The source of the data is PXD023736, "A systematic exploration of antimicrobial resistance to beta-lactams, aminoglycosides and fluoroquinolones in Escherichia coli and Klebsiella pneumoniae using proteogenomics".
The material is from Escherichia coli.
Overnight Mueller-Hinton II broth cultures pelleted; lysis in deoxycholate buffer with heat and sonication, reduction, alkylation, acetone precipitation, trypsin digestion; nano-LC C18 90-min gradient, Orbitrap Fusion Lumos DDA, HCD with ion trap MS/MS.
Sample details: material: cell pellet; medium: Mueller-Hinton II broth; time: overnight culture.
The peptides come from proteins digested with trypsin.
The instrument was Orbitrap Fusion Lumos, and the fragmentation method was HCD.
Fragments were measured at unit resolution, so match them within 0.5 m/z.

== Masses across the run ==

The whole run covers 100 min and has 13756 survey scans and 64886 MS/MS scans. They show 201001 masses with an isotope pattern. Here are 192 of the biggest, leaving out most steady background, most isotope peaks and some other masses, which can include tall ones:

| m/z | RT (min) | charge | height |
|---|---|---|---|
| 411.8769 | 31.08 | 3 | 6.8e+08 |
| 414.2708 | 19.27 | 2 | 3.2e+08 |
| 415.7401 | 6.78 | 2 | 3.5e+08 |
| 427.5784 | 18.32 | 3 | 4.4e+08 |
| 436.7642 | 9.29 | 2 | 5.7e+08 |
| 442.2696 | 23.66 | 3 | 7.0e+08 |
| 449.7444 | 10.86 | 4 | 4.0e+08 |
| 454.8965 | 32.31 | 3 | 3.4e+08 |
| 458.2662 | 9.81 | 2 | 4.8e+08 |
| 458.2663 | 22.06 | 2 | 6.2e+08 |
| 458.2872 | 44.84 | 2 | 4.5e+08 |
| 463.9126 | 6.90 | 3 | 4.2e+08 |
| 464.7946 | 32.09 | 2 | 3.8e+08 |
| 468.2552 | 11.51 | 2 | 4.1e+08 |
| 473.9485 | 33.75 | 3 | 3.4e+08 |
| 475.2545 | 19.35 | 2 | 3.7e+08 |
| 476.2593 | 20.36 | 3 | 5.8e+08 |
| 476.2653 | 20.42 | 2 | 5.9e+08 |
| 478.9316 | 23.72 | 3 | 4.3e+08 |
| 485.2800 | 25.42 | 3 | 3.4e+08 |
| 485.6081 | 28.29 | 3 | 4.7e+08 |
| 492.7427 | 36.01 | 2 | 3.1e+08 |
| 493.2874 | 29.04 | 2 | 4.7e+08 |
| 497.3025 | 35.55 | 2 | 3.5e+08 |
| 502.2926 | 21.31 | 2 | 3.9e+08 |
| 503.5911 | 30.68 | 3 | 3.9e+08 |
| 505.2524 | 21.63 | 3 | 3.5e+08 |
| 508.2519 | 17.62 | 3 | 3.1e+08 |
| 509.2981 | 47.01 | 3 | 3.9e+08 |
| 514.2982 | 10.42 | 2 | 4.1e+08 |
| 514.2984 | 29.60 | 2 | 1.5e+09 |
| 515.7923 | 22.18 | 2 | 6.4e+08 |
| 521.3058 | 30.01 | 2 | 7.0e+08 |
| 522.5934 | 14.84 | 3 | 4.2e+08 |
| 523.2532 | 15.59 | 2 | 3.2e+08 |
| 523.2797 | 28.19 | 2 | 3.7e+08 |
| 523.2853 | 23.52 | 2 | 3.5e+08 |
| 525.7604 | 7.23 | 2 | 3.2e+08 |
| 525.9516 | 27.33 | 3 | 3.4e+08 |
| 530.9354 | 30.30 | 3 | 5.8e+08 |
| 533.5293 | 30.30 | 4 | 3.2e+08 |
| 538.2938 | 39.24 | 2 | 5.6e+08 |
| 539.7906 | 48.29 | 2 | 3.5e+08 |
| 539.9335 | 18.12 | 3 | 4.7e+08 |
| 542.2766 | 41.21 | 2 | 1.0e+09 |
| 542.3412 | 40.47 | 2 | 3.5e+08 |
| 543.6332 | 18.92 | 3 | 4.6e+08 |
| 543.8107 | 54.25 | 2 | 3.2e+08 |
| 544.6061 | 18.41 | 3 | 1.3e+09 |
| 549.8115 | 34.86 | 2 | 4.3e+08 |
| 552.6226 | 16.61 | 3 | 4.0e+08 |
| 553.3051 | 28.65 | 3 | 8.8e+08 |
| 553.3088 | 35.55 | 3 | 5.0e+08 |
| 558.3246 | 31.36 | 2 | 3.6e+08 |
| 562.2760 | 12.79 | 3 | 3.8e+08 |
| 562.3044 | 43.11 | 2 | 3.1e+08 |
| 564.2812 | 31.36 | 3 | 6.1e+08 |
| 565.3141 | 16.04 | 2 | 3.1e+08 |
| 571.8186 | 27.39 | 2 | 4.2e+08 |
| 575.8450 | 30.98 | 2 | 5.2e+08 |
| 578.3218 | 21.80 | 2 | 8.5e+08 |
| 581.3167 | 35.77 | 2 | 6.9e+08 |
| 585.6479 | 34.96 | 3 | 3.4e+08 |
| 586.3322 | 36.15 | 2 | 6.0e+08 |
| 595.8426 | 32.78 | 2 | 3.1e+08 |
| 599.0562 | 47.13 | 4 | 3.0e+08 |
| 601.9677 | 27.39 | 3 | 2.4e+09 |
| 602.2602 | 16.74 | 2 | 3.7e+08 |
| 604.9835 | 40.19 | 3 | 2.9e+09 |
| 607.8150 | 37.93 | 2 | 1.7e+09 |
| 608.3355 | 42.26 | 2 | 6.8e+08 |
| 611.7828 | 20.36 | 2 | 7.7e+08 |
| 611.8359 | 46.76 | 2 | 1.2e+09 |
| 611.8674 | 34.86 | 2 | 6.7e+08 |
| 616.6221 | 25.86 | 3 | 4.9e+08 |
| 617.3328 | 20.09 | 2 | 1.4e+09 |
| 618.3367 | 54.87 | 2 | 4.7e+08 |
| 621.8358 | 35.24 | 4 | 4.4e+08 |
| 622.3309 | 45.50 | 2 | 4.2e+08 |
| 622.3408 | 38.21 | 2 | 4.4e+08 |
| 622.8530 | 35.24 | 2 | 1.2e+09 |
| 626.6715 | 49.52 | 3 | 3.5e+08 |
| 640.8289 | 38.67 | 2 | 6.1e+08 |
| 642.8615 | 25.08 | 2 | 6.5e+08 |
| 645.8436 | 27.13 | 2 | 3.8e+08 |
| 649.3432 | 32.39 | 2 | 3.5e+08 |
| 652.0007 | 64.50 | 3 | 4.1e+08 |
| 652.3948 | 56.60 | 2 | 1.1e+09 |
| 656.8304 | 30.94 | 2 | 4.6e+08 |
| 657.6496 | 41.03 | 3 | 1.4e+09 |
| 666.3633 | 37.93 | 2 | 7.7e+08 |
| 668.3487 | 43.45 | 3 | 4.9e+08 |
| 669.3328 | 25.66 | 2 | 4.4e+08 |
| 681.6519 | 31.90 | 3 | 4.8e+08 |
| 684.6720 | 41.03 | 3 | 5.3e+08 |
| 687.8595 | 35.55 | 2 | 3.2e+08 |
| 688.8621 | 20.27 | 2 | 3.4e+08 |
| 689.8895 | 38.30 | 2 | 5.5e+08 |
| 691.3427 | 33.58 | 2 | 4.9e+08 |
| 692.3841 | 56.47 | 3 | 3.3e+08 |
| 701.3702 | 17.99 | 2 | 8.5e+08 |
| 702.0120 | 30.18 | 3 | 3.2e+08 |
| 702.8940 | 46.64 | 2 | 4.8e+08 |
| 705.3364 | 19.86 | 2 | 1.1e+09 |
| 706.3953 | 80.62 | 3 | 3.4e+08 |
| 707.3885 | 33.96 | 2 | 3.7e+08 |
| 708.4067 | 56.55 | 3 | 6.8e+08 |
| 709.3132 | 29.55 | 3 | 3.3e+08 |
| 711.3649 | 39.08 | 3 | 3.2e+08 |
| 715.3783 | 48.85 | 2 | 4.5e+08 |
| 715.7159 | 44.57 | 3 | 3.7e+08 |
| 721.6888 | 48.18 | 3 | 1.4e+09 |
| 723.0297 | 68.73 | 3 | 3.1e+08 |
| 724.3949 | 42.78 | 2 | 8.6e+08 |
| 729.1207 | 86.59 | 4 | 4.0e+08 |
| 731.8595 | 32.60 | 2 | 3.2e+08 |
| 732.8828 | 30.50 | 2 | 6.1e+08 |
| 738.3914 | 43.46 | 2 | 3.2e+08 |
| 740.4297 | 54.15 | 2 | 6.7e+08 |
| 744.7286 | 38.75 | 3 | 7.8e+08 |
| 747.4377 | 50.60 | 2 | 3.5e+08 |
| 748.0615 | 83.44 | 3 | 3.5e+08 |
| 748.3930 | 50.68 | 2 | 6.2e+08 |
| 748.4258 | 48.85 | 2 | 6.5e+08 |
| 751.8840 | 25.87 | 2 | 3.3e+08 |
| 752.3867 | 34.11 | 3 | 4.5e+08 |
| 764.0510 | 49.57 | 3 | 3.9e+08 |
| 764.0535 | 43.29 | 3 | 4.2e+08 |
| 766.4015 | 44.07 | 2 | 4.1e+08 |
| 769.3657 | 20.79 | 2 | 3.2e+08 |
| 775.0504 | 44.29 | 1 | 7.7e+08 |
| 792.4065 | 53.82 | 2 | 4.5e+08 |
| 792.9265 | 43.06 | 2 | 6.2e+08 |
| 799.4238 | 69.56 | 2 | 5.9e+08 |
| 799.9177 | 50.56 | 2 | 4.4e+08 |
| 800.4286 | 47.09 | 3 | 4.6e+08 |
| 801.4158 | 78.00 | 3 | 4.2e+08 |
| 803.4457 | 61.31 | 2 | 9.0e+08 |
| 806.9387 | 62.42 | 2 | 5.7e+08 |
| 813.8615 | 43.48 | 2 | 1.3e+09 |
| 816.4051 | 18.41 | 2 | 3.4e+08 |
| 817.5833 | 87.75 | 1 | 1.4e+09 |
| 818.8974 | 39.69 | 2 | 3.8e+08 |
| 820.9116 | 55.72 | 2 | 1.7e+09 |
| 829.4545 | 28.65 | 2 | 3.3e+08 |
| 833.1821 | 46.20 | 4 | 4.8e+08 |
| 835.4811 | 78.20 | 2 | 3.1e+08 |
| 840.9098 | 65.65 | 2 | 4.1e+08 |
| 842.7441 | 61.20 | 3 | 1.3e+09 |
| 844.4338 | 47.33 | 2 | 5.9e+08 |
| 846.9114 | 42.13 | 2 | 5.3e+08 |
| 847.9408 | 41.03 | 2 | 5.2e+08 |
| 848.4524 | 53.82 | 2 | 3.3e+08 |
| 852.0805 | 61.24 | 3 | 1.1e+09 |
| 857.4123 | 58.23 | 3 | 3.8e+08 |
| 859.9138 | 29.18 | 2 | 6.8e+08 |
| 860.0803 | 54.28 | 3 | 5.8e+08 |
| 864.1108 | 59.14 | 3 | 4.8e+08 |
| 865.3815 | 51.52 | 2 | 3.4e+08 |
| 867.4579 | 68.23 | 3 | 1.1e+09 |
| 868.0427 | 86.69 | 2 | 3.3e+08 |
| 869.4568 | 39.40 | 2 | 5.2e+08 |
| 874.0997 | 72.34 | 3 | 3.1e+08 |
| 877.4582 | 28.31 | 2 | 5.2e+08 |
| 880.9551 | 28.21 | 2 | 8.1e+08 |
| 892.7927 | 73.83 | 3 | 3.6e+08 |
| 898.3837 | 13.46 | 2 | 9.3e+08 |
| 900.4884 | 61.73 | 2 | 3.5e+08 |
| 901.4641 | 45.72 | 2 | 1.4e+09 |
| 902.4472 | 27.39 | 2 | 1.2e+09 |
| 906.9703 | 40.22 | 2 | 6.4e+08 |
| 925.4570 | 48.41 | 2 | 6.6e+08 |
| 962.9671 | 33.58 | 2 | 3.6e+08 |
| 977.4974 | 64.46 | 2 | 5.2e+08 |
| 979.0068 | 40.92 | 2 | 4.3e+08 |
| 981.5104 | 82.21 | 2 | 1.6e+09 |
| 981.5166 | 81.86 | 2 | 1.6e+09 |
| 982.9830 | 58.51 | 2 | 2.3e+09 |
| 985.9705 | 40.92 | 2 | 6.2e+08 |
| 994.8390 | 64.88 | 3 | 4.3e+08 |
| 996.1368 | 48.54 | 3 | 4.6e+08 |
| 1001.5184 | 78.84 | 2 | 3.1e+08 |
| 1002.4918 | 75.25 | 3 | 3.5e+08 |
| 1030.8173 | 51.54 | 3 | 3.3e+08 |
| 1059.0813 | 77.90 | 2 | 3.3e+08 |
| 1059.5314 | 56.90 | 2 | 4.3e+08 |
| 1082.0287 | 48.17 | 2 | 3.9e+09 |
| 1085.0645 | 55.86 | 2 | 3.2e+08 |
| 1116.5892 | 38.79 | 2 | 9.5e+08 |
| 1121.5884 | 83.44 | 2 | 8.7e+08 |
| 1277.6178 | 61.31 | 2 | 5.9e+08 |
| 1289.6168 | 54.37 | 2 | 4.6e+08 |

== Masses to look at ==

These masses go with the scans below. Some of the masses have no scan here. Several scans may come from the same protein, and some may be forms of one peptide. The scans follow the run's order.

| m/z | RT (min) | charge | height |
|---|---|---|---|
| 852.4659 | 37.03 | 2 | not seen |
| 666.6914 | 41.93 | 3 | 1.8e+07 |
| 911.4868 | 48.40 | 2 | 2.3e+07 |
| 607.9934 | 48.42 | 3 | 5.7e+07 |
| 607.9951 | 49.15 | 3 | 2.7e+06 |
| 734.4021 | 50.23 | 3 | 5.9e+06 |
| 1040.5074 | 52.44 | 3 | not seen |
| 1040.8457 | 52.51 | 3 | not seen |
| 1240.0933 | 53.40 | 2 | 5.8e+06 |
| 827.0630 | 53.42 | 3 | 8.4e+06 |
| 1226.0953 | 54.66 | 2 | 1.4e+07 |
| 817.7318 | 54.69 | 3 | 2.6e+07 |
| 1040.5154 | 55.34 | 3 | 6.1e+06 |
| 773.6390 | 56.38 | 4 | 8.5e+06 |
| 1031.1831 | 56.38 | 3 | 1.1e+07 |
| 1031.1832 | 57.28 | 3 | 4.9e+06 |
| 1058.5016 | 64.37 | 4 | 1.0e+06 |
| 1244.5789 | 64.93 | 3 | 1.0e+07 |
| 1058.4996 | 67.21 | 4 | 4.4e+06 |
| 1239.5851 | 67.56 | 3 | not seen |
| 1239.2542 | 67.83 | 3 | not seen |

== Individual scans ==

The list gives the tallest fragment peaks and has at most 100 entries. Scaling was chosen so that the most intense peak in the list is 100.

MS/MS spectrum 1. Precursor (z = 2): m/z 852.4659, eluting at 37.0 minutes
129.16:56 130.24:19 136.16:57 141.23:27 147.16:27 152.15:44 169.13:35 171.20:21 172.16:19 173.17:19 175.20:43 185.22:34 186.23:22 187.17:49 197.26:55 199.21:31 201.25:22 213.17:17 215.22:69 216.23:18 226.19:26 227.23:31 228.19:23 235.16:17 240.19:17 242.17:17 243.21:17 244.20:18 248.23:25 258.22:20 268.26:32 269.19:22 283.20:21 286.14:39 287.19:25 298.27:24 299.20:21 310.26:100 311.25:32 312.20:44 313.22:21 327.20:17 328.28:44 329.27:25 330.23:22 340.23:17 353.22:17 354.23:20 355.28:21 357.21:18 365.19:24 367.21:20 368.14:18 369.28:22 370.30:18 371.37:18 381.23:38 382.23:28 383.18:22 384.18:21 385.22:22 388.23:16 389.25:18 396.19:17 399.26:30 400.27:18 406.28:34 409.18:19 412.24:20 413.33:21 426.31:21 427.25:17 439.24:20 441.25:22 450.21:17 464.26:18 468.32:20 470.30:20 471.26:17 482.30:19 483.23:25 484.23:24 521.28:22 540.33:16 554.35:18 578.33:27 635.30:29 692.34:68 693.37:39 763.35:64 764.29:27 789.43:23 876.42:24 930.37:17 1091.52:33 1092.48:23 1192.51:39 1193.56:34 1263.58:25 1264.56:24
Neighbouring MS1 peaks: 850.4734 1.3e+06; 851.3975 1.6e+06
Candidate sequences:
#1 ITILATGGTIAGGGDSATK (very high)
Protein: L-asparaginase 2 (ansB, P00805)
Peak annotations: {"129.16": "y1-H2O", "147.16": "y1", "187.17": "a2", "215.22": "b2", "248.23": "y2", "310.26": "b3-H2O", "328.28": "b3", "388.23": "y4-H2O", "389.25": "y4-NH3", "406.28": "y4", "413.33": "a4", "441.25": "b4", "521.28": "y5", "578.33": "y6", "635.30": "y7", "692.34": "y8", "693.37": "y8 iso1", "763.35": "y9", "764.29": "y9 iso1", "876.42": "y10", "1091.52": "y13", "1092.48": "y13 iso1", "1192.51": "y14", "1193.56": "y14 iso1", "1263.58": "y15", "1264.56": "y15 iso1"}

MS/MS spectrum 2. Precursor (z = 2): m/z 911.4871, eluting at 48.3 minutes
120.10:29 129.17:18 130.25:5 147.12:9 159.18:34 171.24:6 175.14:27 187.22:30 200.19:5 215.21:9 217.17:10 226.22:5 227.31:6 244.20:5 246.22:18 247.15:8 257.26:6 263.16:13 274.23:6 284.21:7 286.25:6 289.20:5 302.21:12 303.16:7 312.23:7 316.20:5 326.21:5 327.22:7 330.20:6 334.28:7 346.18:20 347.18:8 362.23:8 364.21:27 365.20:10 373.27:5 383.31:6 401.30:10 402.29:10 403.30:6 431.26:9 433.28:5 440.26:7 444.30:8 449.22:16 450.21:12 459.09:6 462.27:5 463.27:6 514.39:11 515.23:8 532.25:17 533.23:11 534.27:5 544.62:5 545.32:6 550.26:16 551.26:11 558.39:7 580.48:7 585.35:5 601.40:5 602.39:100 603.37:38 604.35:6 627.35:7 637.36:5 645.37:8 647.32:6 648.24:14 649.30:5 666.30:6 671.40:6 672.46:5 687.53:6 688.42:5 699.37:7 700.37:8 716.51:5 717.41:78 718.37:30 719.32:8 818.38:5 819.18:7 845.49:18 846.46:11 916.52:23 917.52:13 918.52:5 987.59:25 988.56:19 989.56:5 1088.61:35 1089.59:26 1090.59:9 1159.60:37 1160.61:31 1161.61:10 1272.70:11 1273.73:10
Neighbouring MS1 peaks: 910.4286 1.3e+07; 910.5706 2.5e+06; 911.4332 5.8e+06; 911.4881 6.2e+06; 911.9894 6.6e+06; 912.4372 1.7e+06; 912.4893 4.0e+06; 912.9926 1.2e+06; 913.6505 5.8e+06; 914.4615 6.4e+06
Candidate sequences:
#1 SVFDTLATAAKN[Deamidated]GTAVVR (very high)
Protein: a variant or close relative of L-asparaginase 2 (ansB, P00805)
Peak annotations: {"120.10": "imm. F", "159.18": "a2", "175.14": "y1", "187.22": "b2", "257.26": "y2-NH3", "274.23": "y2", "316.20": "b3-H2O", "334.28": "b3", "373.27": "y3", "431.26": "b4-H2O", "444.30": "y4", "449.22": "b4", "532.25": "b5-H2O", "545.32": "y5", "550.26": "b5", "580.48": "y12 2+", "585.35": "y6-NH3", "602.39": "y6", "603.37": "y6 iso1", "645.37": "b6-H2O", "687.53": "y14 2+", "699.37": "y7-H2O", "700.37": "y7-NH3", "717.41": "y7", "718.37": "y7 iso1", "845.49": "y8", "846.46": "y8 iso1", "916.52": "y9", "917.52": "y9 iso1", "987.59": "y10", "988.56": "y10 iso1", "1088.61": "y11", "1089.59": "y11 iso1", "1159.60": "y12", "1160.61": "y12 iso1", "1272.70": "y13", "1273.73": "y13 iso1"}

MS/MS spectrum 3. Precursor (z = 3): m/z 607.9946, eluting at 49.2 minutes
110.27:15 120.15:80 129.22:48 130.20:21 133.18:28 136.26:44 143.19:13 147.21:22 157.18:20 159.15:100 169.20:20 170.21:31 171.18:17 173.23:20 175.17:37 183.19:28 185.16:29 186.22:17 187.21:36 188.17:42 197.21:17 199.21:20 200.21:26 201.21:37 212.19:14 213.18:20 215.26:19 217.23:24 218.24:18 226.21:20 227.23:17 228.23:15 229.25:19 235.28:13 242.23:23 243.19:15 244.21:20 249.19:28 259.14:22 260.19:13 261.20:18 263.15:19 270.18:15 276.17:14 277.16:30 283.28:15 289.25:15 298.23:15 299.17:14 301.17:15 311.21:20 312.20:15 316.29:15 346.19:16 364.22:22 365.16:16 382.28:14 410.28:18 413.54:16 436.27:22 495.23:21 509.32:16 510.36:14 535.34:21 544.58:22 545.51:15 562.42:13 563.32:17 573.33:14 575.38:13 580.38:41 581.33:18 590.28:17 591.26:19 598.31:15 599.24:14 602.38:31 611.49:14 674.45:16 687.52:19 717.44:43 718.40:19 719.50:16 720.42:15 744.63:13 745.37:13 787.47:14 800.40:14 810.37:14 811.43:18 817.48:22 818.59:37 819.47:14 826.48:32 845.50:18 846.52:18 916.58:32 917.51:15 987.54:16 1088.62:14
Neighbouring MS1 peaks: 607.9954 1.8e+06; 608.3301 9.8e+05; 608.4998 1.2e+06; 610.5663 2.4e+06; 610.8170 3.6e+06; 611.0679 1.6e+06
Same neutral mass as scan 2, at another charge. Shared peaks include scan 2's y6, y7, y8, y9, y10, y11, y12 2+ and y14 2+.
Candidate sequences:
#1 SVFDTLATAAKN[Deamidated]GTAVVR (very high)
Protein: a variant or close relative of L-asparaginase 2 (ansB, P00805)
Peak annotations: {"120.15": "imm. F", "157.18": "y1-H2O", "159.15": "a2", "175.17": "y1", "187.21": "b2 or y3 2+", "580.38": "y12 2+", "602.38": "y6", "687.52": "y14 2+", "717.44": "y7", "718.40": "y7 iso1", "817.48": "b8-H2O", "818.59": "y16 2+", "845.50": "y8", "916.58": "y9", "917.51": "y9 iso1", "987.54": "y10", "1088.62": "y11"}

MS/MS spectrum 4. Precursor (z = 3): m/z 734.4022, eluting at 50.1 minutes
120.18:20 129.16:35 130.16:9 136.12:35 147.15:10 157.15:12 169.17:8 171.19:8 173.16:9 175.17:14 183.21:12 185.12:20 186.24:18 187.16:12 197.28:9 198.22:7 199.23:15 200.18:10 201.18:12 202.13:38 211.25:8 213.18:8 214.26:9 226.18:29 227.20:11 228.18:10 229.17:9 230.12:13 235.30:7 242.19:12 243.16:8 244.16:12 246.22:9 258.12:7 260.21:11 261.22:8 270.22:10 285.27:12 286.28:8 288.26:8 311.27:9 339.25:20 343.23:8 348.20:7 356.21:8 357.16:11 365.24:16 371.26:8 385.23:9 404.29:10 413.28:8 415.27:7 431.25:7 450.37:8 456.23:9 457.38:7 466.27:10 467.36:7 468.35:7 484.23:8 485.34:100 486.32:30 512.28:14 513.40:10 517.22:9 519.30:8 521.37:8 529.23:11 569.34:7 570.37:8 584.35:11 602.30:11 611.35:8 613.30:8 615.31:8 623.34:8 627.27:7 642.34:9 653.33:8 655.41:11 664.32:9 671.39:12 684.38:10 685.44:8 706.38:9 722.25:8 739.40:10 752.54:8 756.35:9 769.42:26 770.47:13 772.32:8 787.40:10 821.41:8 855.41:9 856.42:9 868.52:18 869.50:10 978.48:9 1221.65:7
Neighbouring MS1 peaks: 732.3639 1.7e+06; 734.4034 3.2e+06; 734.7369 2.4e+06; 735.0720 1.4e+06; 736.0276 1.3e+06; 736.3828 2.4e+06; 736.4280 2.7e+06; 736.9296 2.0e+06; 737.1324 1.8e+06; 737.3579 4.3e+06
Candidate sequences:
#1 SNYTAGKVGVENLVNAVPQLK (very high)
Protein: a variant or close relative of L-asparaginase 2 (ansB, P00805)
Peak annotations: {"129.16": "y1-H2O", "136.12": "imm. Y", "147.15": "y1", "185.12": "b2-NH3", "202.13": "b2", "242.19": "y2-H2O", "260.21": "y2", "348.20": "b3-NH3", "365.24": "b3", "371.26": "y3-NH3", "385.23": "y7 2+", "466.27": "b4", "468.35": "y4-NH3", "485.34": "y4", "486.32": "y4 iso1", "519.30": "b5-H2O", "584.35": "y5", "655.41": "y6", "752.54": "y7-NH3", "769.42": "y7", "770.47": "y7 iso1", "821.41": "b8", "868.52": "y8", "869.50": "y8 iso1"}

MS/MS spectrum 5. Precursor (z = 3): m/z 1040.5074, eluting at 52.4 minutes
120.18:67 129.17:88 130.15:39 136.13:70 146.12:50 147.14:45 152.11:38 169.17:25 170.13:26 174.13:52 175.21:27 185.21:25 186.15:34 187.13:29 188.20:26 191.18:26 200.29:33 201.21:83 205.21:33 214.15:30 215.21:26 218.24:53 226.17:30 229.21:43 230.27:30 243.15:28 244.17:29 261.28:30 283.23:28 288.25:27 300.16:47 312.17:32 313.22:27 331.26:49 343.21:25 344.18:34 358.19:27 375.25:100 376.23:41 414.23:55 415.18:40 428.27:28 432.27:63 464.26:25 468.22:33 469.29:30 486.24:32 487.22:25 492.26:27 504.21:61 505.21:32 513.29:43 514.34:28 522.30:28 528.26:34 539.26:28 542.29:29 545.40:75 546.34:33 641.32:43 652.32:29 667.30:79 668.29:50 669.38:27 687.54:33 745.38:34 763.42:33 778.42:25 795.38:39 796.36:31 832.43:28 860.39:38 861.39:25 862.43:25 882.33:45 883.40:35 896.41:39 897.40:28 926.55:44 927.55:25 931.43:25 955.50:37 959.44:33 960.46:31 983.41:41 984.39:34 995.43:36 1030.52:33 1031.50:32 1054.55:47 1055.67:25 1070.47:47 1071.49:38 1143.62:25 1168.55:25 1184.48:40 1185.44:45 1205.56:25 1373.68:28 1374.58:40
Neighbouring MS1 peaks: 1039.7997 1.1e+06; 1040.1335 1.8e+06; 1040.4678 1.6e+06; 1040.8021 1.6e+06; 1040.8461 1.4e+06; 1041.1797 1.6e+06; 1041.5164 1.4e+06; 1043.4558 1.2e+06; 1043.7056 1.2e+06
Candidate sequences:
#1 DIANVKGEQVVNIGSQDM[Oxidation]NDNVW[Dioxidation]LTLAK (high)
Protein: L-asparaginase 2 (ansB, P00805)
Peak annotations: {"129.17": "y1-H2O", "147.14": "y1", "201.21": "a2", "218.24": "y2", "229.21": "b2", "300.16": "b3", "331.26": "y3", "414.23": "b4", "432.27": "y4", "513.29": "b5", "545.40": "y5", "546.34": "y5 iso1", "641.32": "b6", "763.42": "y6", "955.50": "b9", "1054.55": "b10", "1055.67": "b10 iso1", "1205.56": "y10"}

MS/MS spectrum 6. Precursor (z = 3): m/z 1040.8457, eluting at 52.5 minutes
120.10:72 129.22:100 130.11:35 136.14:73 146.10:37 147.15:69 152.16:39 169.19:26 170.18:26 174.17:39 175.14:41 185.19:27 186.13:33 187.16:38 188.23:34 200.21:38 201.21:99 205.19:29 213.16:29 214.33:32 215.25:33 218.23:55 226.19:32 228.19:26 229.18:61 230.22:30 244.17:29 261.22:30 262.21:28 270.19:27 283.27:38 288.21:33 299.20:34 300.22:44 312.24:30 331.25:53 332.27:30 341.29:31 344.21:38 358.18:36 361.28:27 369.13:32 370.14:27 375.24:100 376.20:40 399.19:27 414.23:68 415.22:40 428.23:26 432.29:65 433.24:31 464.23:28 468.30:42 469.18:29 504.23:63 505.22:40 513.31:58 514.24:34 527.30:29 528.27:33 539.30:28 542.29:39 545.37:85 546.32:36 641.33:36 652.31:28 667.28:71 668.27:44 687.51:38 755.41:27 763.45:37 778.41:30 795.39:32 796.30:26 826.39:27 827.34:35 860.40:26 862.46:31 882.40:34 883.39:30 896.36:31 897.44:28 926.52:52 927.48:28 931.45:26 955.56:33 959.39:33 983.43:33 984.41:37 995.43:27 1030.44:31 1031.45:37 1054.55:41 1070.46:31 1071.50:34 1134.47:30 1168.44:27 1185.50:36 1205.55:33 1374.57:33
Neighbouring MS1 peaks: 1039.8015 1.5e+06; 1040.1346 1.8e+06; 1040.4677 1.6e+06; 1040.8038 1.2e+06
Candidate sequences: no peptide assigned

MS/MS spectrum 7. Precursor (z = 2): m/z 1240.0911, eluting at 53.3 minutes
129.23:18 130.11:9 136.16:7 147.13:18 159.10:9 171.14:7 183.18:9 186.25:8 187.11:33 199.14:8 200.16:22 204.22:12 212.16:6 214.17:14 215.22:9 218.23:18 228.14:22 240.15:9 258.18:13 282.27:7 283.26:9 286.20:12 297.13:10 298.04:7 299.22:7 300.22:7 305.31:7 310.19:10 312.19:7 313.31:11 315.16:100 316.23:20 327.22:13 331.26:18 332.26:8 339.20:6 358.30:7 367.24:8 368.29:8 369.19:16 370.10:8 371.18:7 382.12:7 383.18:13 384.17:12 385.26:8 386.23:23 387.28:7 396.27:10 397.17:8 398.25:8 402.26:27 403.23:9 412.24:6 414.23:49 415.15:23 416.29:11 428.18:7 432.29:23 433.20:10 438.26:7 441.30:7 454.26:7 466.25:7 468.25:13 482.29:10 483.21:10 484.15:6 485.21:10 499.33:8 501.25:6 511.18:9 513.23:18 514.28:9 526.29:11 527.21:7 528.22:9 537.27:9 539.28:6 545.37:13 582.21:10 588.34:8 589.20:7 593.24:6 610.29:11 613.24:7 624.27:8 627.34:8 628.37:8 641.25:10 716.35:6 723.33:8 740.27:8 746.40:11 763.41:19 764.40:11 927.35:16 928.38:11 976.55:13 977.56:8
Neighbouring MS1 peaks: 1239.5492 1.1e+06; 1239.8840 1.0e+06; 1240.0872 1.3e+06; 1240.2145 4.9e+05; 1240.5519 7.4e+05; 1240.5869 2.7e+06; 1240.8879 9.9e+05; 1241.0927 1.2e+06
Against scan 5, the neutral mass is about 640.33 Da lighter. The peaks in common include scan 5's y1, y2, y3, y4, y5 and y6. Shifted by that mass: that scan's b9 to 315.16 (b3 here), b10 to 414.23 (b4 here).
Candidate sequences:
#1 GEQVVNIGSQDM[Oxidation]NDNVW[Dioxidation]LTLAK (high)
Protein: L-asparaginase 2 (ansB, P00805)
Peak annotations: {"147.13": "y1", "159.10": "a2", "187.11": "b2", "200.16": "y2-H2O", "218.23": "y2", "297.13": "b3-H2O", "315.16": "b3", "331.26": "y3", "386.23": "a4", "396.27": "b4-H2O", "414.23": "b4", "432.29": "y4", "485.21": "a5", "513.23": "b5", "545.37": "y5", "610.29": "b6-NH3", "627.34": "b6", "723.33": "b7-NH3", "740.27": "b7", "746.40": "y6-NH3", "763.41": "y6", "764.40": "y6 iso1", "976.55": "y8", "977.56": "y8 iso1"}

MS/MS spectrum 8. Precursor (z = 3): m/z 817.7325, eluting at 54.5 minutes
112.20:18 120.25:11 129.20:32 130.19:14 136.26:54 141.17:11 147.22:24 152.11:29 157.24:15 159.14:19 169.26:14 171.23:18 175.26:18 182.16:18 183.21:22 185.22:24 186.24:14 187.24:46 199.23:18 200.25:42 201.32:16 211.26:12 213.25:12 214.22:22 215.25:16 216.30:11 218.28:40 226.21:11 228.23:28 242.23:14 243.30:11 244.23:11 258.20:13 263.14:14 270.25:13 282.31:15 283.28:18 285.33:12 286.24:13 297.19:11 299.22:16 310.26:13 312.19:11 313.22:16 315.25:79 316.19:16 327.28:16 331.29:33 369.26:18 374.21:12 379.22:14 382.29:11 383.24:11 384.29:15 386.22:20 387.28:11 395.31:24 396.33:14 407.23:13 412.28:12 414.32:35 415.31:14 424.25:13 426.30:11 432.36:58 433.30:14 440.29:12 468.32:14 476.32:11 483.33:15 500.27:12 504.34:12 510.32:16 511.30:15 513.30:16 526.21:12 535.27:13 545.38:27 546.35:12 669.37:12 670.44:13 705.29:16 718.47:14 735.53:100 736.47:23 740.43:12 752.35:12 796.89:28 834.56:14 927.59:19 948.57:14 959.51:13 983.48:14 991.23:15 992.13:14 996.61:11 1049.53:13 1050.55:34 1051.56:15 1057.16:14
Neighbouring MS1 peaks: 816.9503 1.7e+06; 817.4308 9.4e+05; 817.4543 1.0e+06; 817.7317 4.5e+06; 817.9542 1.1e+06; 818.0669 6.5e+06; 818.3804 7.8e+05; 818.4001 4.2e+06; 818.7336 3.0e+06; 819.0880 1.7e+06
Relative to scan 7, the neutral mass is about 27.99 Da lighter. Shared peaks include scan 7's b4, b5, b7, y1, y2, y3, y4 and y5. Moved by the same mass: scan 7's y6 to 735.53, y8 to 948.57.
Candidate sequences:
#1 GEQVVNIGSQDM[Oxidation]NDNVW[Trp->Kynurenin]LTLAK (high)
Protein: L-asparaginase 2 (ansB, P00805)
Peak annotations: {"129.20": "y1-H2O", "147.22": "y1", "159.14": "a2", "187.24": "b2", "200.25": "y2-H2O", "218.28": "y2", "297.19": "b3-H2O", "315.25": "b3", "331.29": "y3", "414.32": "b4", "432.36": "y4", "433.30": "y4 iso1", "513.30": "b5", "545.38": "y5", "546.35": "y5 iso1", "718.47": "y6-NH3", "735.53": "y6", "736.47": "y6 iso1", "740.43": "b7", "834.56": "y7", "948.57": "y8"}

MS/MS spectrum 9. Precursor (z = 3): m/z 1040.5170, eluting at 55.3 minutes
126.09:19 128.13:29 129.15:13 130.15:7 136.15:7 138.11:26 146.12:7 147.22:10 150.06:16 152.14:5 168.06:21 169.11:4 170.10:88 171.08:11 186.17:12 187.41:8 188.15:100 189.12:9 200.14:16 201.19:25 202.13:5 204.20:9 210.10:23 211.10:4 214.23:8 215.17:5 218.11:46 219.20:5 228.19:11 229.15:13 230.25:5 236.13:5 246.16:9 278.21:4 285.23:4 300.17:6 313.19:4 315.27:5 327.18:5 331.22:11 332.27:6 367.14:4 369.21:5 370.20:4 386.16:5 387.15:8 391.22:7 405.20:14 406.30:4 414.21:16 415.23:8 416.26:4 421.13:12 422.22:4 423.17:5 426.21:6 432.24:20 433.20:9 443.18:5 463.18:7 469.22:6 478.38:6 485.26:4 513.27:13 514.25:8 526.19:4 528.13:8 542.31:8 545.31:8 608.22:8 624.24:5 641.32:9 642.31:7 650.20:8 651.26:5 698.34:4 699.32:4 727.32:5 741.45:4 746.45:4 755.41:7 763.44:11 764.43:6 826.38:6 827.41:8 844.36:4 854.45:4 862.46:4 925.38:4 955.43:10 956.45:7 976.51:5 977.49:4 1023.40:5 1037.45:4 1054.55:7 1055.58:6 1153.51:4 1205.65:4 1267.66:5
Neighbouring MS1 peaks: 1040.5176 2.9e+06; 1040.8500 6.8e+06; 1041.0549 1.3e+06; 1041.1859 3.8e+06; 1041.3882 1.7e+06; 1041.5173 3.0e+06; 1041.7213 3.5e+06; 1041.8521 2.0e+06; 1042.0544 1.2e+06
Same precursor as scan 5, but 3 min later. The peaks in common include scan 5's b10, y1, y2, y3, y4, y5, y6 and y10.
Candidate sequences:
#1 DIANVKGEQVVNIGSQDM[Oxidation]NDNVW[Dioxidation]LTLAK (high)
Protein: L-asparaginase 2 (ansB, P00805)
Peak annotations: {"147.22": "y1", "200.14": "y2-H2O", "201.19": "a2 or y2-NH3", "218.11": "y2", "229.15": "b2", "300.17": "b3", "313.19": "y3-H2O", "331.22": "y3", "414.21": "b4", "432.24": "y4", "513.27": "b5", "545.31": "y5", "641.32": "b6", "698.34": "b7", "746.45": "y6-NH3", "763.44": "y6", "764.43": "y6 iso1", "827.41": "b8", "862.46": "y7", "955.43": "b9", "956.45": "b9 iso1", "976.51": "y8", "977.49": "y8 iso1", "1054.55": "b10", "1205.65": "y10", "1267.66": "b12"}

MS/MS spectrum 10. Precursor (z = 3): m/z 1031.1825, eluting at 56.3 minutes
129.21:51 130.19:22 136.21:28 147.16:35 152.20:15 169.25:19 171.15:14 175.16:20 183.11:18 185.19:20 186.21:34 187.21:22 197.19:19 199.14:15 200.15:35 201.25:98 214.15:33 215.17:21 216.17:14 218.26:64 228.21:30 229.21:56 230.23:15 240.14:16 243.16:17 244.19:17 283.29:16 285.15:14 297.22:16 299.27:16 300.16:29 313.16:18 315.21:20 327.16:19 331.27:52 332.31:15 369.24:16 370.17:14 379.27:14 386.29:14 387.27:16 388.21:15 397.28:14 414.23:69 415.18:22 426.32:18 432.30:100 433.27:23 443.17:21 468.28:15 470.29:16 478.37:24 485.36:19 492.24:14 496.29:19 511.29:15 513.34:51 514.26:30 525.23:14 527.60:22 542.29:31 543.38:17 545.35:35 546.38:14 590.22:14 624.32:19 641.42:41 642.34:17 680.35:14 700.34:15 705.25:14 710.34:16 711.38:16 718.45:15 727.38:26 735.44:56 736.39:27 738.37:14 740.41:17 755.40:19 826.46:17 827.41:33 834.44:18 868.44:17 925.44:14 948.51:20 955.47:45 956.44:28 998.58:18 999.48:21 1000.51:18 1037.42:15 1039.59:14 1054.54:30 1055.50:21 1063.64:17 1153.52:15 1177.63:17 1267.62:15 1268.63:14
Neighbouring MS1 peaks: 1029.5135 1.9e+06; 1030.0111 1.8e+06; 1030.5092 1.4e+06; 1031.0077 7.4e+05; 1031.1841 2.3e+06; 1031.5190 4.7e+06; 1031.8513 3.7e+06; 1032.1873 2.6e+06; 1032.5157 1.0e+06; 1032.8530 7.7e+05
Relative to scan 8, this peptide measures about 640.35 Da heavier. Recurring here: scan 8's y1, y2, y3, y4, y5, y6, y7 and y8. Shifted by that mass: scan 8's b2 to 827.41 (b8 here), b3 to 955.47 (b9 here), b4 to 1054.54 (b10 here).
Candidate sequences:
#1 DIANVKGEQVVNIGSQDM[Oxidation]NDNVW[Trp->Kynurenin]LTLAK (high)
Protein: L-asparaginase 2 (ansB, P00805)
Peak annotations: {"129.21": "y1-H2O", "147.16": "y1", "200.15": "y2-H2O", "201.25": "a2", "218.26": "y2", "229.21": "b2", "300.16": "b3", "331.27": "y3", "414.23": "b4", "415.18": "b4 iso1", "432.30": "y4", "433.27": "y4 iso1", "478.37": "b9 2+", "496.29": "b5-NH3", "513.34": "b5", "545.35": "y5", "546.38": "y5 iso1", "624.32": "b6-NH3", "641.42": "b6", "642.34": "b6 iso1", "680.35": "b7-H2O", "718.45": "y6-NH3", "735.44": "y6", "736.39": "y6 iso1", "827.41": "b8", "834.44": "y7", "948.51": "y8", "955.47": "b9", "956.44": "b9 iso1", "1054.54": "b10", "1055.50": "b10 iso1", "1063.64": "y9", "1177.63": "y10", "1267.62": "b12", "1268.63": "b12 iso1"}

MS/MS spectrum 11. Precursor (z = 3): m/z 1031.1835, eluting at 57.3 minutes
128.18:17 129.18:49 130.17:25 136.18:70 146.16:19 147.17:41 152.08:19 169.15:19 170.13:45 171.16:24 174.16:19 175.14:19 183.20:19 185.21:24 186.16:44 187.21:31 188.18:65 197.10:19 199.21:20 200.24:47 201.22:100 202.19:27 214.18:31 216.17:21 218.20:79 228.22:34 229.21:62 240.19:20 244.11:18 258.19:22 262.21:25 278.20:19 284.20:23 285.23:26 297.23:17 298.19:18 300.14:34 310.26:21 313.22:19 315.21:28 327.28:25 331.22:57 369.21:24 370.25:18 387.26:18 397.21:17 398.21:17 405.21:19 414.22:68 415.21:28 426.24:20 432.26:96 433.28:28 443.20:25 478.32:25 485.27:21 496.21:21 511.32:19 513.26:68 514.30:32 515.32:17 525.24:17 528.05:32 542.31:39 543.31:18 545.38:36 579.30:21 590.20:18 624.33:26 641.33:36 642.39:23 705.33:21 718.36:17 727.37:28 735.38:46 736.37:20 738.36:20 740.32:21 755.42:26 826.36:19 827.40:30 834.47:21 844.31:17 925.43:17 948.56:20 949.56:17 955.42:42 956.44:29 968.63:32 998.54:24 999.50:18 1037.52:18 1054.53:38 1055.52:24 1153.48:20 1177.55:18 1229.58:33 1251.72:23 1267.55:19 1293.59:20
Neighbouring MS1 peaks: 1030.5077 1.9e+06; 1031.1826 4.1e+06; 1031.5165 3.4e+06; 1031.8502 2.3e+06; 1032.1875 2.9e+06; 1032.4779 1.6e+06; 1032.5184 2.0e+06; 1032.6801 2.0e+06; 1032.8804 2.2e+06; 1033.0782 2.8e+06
The same precursor as scan 10. The peaks in common include that scan's y2, y3, y4, y5, y6, y7, y8 and y10.
Candidate sequences:
#1 DIANVKGEQVVNIGSQDM[Oxidation]NDNVW[Trp->Kynurenin]LTLAK (high)
Protein: L-asparaginase 2 (ansB, P00805)
Peak annotations: {"129.18": "y1-H2O", "147.17": "y1", "218.20": "y2", "229.21": "b2", "300.14": "b3", "313.22": "y3-H2O", "331.22": "y3", "414.22": "b4", "432.26": "y4", "433.28": "y4 iso1", "478.32": "b9 2+", "485.27": "a5", "496.21": "b5-NH3", "513.26": "b5", "528.05": "b10 2+", "545.38": "y5", "624.33": "b6-NH3", "641.33": "b6", "718.36": "y6-NH3", "735.38": "y6", "736.37": "y6 iso1", "827.40": "b8", "834.47": "y7", "948.56": "y8", "955.42": "b9 or y26 3+", "1037.52": "b10-NH3", "1054.53": "b10", "1055.52": "b10 iso1", "1177.55": "y10"}

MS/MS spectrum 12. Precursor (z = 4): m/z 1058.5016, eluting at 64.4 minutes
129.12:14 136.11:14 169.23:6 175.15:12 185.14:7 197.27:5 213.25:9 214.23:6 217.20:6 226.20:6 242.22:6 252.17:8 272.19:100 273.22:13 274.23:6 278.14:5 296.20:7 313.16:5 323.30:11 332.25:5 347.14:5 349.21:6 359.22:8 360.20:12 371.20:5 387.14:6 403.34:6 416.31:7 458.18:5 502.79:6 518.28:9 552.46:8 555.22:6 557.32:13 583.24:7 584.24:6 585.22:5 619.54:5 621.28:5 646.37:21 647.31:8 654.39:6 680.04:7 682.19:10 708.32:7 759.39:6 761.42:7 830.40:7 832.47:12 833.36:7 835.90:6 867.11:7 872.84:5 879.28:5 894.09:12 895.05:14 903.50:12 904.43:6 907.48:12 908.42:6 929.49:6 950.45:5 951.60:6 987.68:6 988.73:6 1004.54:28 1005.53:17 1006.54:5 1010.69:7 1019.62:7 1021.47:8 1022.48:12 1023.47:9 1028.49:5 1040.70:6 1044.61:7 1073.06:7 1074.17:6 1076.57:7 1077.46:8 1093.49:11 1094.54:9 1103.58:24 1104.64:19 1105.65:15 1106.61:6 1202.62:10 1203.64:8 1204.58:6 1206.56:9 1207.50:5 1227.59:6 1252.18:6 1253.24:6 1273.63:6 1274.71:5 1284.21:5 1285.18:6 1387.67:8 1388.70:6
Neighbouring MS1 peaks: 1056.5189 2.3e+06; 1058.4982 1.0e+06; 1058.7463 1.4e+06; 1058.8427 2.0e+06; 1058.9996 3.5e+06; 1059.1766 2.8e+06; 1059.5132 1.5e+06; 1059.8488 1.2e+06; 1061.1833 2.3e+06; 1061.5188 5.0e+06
Candidate sequences:
#1 C[Carbamidomethyl]DKPVVMVGAM[Oxidation]RPSTSM[Oxidation]SADGPFNLYNAVVTAADKASANR (high)
#2 C[Carbamidomethyl]DKPVVM[Oxidation]VGAMRPSTSM[Oxidation]SADGPFNLYNAVVTAADKASANR (very low)
The site of the modification is ambiguous.
Protein: L-asparaginase 2 (ansB, P00805)
Peak annotations, taking the likeliest candidate: {"136.11": "imm. Y", "175.15": "y1", "272.19": "y2-NH3", "360.20": "y3", "387.14": "b3-NH3", "502.79": "y10 2+", "518.28": "y5", "583.24": "b5-NH3", "646.37": "y6", "647.31": "y6 iso1", "761.42": "y7", "830.40": "b7", "832.47": "y8", "833.36": "y8 iso1", "903.50": "y9", "904.43": "y9 iso1", "929.49": "b8", "1004.54": "y10", "1005.53": "y10 iso1", "1077.46": "b20 2+", "1103.58": "y11", "1104.64": "y11 iso1", "1202.62": "y12", "1203.64": "y12 iso1", "1227.59": "b23 2+", "1273.63": "y13", "1274.71": "y13 iso1", "1387.67": "y14 or y27 2+"}

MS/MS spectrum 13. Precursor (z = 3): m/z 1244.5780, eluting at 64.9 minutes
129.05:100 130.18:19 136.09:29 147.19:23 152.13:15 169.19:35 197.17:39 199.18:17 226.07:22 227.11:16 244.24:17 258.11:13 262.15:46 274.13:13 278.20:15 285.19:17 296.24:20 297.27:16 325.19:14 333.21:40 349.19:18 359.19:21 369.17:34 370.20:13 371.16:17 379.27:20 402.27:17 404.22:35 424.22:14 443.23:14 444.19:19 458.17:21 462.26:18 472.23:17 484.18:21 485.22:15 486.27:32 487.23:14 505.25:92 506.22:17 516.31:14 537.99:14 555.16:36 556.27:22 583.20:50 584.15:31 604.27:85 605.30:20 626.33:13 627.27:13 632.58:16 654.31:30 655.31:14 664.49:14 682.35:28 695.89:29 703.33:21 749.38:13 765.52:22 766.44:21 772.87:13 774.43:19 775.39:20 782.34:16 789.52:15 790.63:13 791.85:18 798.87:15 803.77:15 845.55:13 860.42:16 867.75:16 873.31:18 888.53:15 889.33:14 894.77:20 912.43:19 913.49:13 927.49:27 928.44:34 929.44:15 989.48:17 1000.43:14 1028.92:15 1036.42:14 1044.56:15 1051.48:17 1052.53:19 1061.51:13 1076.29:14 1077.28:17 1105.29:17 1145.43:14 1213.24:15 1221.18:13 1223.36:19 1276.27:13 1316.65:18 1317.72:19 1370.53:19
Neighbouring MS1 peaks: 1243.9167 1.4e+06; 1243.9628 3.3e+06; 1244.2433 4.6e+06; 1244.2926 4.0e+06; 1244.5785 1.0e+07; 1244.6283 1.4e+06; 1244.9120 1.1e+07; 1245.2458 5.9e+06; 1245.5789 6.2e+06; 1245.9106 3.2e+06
Compared with scan 12, the neutral mass is about 499.27 Da lighter. Recurring here: scan 12's b20 2+. Moved by the same mass: that scan's y6 to 147.19 (y1 here), y7 to 262.15 (y2 here), y8 to 333.21 (y3 here), y10 to 505.25 (y5 here), y11 to 604.27 (y6 here).
Candidate sequences:
#1 C[Carbamidomethyl]DKPVVMVGAM[Oxidation]RPSTSM[Oxidation]SADGPFNLYNAVVTAADK (low)
#2 C[Carbamidomethyl]DKPVVM[Oxidation]VGAMRPSTSM[Oxidation]SADGPFNLYNAVVTAADK (very low)
#3 C[Carbamidomethyl]DKPVVM[Oxidation]VGAM[Oxidation]RPSTSMSADGPFNLYNAVVTAADK (very low)
The site of the modification is ambiguous.
Protein: L-asparaginase 2 (ansB, P00805)
Peak annotations, taking the likeliest candidate: {"129.05": "y1-H2O", "136.09": "imm. Y", "147.19": "y1", "258.11": "b2-H2O", "262.15": "y2", "333.21": "y3", "404.22": "y4 or b3", "484.18": "b4-NH3", "505.25": "y5", "506.22": "y5 iso1", "583.20": "b5-NH3 or y11 2+", "604.27": "y6", "605.30": "y6 iso1", "682.35": "b6-NH3", "703.33": "y7", "772.87": "b14 2+", "774.43": "y8", "888.53": "y9", "912.43": "b8-NH3", "913.49": "b8-NH3 iso1", "1000.43": "y19 2+", "1051.48": "y10", "1077.28": "b20 2+"}

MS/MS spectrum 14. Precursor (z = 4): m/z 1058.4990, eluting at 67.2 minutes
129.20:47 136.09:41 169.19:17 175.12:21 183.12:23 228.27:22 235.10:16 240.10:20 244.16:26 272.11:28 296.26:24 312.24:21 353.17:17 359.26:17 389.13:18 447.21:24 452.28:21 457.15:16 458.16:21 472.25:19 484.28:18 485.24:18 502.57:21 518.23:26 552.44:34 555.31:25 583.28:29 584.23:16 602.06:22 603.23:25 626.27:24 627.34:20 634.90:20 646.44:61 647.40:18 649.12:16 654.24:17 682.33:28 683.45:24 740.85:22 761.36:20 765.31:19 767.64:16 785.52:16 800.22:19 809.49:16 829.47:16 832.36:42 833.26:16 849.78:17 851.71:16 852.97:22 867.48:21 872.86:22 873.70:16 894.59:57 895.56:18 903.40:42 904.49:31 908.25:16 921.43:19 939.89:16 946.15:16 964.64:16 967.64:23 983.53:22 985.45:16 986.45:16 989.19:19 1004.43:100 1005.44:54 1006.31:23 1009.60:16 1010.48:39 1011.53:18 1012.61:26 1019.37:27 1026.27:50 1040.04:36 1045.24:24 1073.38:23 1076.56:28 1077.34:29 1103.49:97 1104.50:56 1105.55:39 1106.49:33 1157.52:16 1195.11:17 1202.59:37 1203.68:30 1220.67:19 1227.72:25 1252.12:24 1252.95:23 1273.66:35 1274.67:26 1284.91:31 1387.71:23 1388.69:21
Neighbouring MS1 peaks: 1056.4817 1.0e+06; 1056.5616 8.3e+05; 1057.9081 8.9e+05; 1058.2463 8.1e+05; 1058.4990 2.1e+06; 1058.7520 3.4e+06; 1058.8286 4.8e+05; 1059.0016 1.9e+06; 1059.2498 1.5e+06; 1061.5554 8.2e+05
Candidate sequences:
#1 C[Carbamidomethyl]DKPVVM[Oxidation]VGAMRPSTSM[Oxidation]SADGPFNLYNAVVTAADKASANR (low)
#2 C[Carbamidomethyl]DKPVVM[Oxidation]VGAM[Oxidation]RPSTSMSADGPFNLYNAVVTAADKASANR (very low)
#3 C[Carbamidomethyl]DKPVVMVGAM[Oxidation]RPSTSM[Oxidation]SADGPFNLYNAVVTAADKASANR (very low)
The site of the modification is ambiguous.
Protein: L-asparaginase 2 (ansB, P00805)
Peak annotations, taking the likeliest candidate: {"136.09": "imm. Y", "175.12": "y1", "272.11": "y2-NH3", "447.21": "y4", "452.28": "y9 2+", "518.23": "y5", "552.44": "y11 2+", "646.44": "y6", "647.40": "y6 iso1", "761.36": "y7", "832.36": "y8", "833.26": "y8 iso1", "894.59": "b25 3+", "903.40": "y9", "904.49": "y9 iso1", "986.45": "y10-H2O", "1004.43": "y10", "1005.44": "y10 iso1", "1019.37": "b19 2+", "1040.04": "y20 2+", "1073.38": "b10", "1077.34": "y31 3+ or b20 2+", "1103.49": "y11", "1104.50": "y11 iso1", "1202.59": "y12", "1203.68": "y12 iso1", "1227.72": "b23 2+", "1273.66": "y13", "1274.67": "y13 iso1", "1284.91": "b24 2+", "1387.71": "y14", "1388.69": "y14 iso1"}

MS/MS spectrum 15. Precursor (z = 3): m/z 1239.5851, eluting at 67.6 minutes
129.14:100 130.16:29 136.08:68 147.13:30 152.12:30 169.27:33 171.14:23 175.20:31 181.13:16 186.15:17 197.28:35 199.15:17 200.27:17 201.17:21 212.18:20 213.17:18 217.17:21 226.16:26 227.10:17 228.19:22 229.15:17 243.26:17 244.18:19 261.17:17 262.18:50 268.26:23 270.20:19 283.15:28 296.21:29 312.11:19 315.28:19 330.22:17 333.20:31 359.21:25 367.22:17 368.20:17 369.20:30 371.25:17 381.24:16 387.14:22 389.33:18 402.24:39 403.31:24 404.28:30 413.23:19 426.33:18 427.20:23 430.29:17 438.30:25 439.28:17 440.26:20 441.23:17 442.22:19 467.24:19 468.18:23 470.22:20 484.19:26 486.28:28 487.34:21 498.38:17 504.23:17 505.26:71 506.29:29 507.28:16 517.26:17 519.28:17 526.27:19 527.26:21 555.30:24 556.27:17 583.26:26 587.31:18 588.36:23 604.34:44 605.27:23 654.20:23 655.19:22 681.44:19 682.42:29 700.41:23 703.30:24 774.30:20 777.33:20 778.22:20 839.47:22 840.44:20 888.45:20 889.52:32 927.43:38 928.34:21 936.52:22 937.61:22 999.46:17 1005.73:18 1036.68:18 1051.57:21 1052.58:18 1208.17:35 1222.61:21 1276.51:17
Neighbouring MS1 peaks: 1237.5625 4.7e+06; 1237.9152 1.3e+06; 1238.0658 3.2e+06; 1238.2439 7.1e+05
Candidate sequences:
#1 C[Carbamidomethyl]DKPVVM[Oxidation]VGAMRPSTSMSADGPFNLYN[Deamidated]AVVTAADK (very low)
#2 C[Carbamidomethyl]DKPVVMVGAM[Oxidation]R[Deamidated]PSTSMSADGPFNLYNAVVTAADK (very low)
#3 C[Carbamidomethyl]DKPVVMVGAM[Oxidation]RPSTSMSADGPFNLYN[Deamidated]AVVTAADK (very low)
#4 C[Carbamidomethyl]DKPVVMVGAMRPSTSM[Oxidation]SADGPFNLYN[Deamidated]AVVTAADK (very low)
The site of the modification is ambiguous.
Protein: L-asparaginase 2 (ansB, P00805), if the peptide is right
Peak annotations, taking the likeliest candidate: {"129.14": "y1-H2O", "136.08": "imm. Y", "147.13": "y1", "244.18": "y2-H2O", "262.18": "y2", "333.20": "y3", "387.14": "b3-NH3 or y4-NH3", "404.28": "y4", "484.19": "b4-NH3", "505.26": "y5", "506.29": "y5 iso1", "583.26": "b5-NH3 or y11 2+", "587.31": "y6-NH3", "604.34": "y6", "605.27": "y6 iso1", "703.30": "y7", "889.52": "y9", "927.43": "y18 2+", "1036.68": "y20 2+", "1052.58": "y10", "1276.51": "b24 2+"}

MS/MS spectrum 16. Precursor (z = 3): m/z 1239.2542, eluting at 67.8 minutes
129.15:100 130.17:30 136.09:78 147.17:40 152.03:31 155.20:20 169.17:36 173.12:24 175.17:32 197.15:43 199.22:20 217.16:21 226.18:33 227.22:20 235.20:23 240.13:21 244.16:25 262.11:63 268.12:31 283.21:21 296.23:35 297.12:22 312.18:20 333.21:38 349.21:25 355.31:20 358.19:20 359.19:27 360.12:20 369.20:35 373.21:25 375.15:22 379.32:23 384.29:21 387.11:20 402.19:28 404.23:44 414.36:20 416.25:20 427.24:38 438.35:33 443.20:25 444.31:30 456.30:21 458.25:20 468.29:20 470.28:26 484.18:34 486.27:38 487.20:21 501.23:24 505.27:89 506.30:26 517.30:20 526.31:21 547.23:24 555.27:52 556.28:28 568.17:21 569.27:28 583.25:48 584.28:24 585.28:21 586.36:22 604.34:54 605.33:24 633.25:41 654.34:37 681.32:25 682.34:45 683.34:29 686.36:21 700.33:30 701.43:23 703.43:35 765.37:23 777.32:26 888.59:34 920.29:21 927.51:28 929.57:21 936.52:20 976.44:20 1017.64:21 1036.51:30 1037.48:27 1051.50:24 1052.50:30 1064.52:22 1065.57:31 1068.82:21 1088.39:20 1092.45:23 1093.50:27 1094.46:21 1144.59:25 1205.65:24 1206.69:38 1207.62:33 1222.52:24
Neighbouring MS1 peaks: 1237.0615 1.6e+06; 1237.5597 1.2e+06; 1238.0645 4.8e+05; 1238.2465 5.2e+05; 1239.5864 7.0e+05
Candidate sequences:
#1 C[Carbamidomethyl]DKPVVMVGAMRPSTSM[Oxidation]SADGPFNLYNAVVTAADK (low)
#2 C[Carbamidomethyl]DKPVVMVGAM[Oxidation]RPSTSMSADGPFNLYNAVVTAADK (very low)
#3 C[Carbamidomethyl]DKPVVM[Oxidation]VGAMRPSTSMSADGPFNLYNAVVTAADK (very low)
The site of the modification is ambiguous.
Protein: L-asparaginase 2 (ansB, P00805)
Peak annotations, taking the likeliest candidate: {"129.15": "y1-H2O", "136.09": "imm. Y", "147.17": "y1", "244.16": "y2-H2O", "262.11": "y2", "333.21": "y3", "387.11": "b3-NH3", "404.23": "y4 or b3", "484.18": "b4-NH3", "501.23": "b4", "505.27": "y5", "506.30": "y5 iso1", "526.31": "y10 2+", "583.25": "b5-NH3 or y11 2+", "586.36": "y6-H2O", "604.34": "y6", "605.33": "y6 iso1", "681.32": "b6-H2O", "682.34": "b6-NH3", "686.36": "y7-NH3", "703.43": "y7", "888.59": "y9", "929.57": "b8", "976.44": "b18 2+", "1051.50": "y10"}

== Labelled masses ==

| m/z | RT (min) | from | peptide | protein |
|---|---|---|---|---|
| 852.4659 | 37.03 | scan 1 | ITILATGGTIAGGGDSATK | ansB |
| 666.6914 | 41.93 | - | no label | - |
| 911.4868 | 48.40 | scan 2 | SVFDTLATAAKN[Deamidated]GTAVVR | a variant or close relative of ansB |
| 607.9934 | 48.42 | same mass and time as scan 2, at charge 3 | SVFDTLATAAKN[Deamidated]GTAVVR | a variant or close relative of ansB |
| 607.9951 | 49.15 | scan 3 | SVFDTLATAAKN[Deamidated]GTAVVR | a variant or close relative of ansB |
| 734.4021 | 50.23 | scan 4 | SNYTAGKVGVENLVNAVPQLK | a variant or close relative of ansB |
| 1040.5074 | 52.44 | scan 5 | DIANVKGEQVVNIGSQDM[Oxidation]NDNVW[Dioxidation]LTLAK | ansB |
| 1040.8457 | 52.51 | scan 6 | no label | - |
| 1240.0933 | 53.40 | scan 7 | GEQVVNIGSQDM[Oxidation]NDNVW[Dioxidation]LTLAK | ansB |
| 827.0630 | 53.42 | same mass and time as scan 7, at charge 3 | GEQVVNIGSQDM[Oxidation]NDNVW[Dioxidation]LTLAK | ansB |
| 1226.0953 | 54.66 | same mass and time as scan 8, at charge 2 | GEQVVNIGSQDM[Oxidation]NDNVW[Trp->Kynurenin]LTLAK | ansB |
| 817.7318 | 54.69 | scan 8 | GEQVVNIGSQDM[Oxidation]NDNVW[Trp->Kynurenin]LTLAK | ansB |
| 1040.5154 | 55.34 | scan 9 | DIANVKGEQVVNIGSQDM[Oxidation]NDNVW[Dioxidation]LTLAK | ansB |
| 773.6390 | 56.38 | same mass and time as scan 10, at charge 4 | DIANVKGEQVVNIGSQDM[Oxidation]NDNVW[Trp->Kynurenin]LTLAK | ansB |
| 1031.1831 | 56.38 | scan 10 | DIANVKGEQVVNIGSQDM[Oxidation]NDNVW[Trp->Kynurenin]LTLAK | ansB |
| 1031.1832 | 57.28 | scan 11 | DIANVKGEQVVNIGSQDM[Oxidation]NDNVW[Trp->Kynurenin]LTLAK | ansB |
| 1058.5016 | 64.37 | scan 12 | C[Carbamidomethyl]DKPVVMVGAM[Oxidation]RPSTSM[Oxidation]SADGPFNLYNAVVTAADKASANR (site uncertain) | ansB |
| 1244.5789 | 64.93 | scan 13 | C[Carbamidomethyl]DKPVVMVGAM[Oxidation]RPSTSM[Oxidation]SADGPFNLYNAVVTAADK (site uncertain) | ansB |
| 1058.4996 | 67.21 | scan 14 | C[Carbamidomethyl]DKPVVM[Oxidation]VGAMRPSTSM[Oxidation]SADGPFNLYNAVVTAADKASANR (site uncertain) | ansB |
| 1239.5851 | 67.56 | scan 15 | C[Carbamidomethyl]DKPVVM[Oxidation]VGAMRPSTSMSADGPFNLYN[Deamidated]AVVTAADK (only a guess) | ansB, if the peptide is right |
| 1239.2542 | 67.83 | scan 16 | C[Carbamidomethyl]DKPVVMVGAMRPSTSM[Oxidation]SADGPFNLYNAVVTAADK (site uncertain) | ansB |

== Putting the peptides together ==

- Scans 1, 2, 3, 4, 5, 7, 8, 9, 10, 11, 12, 13, 14 and 16: 7 peptides of L-asparaginase 2 (ansB, P00805) or of its close relatives. Scan 15 may belong here too.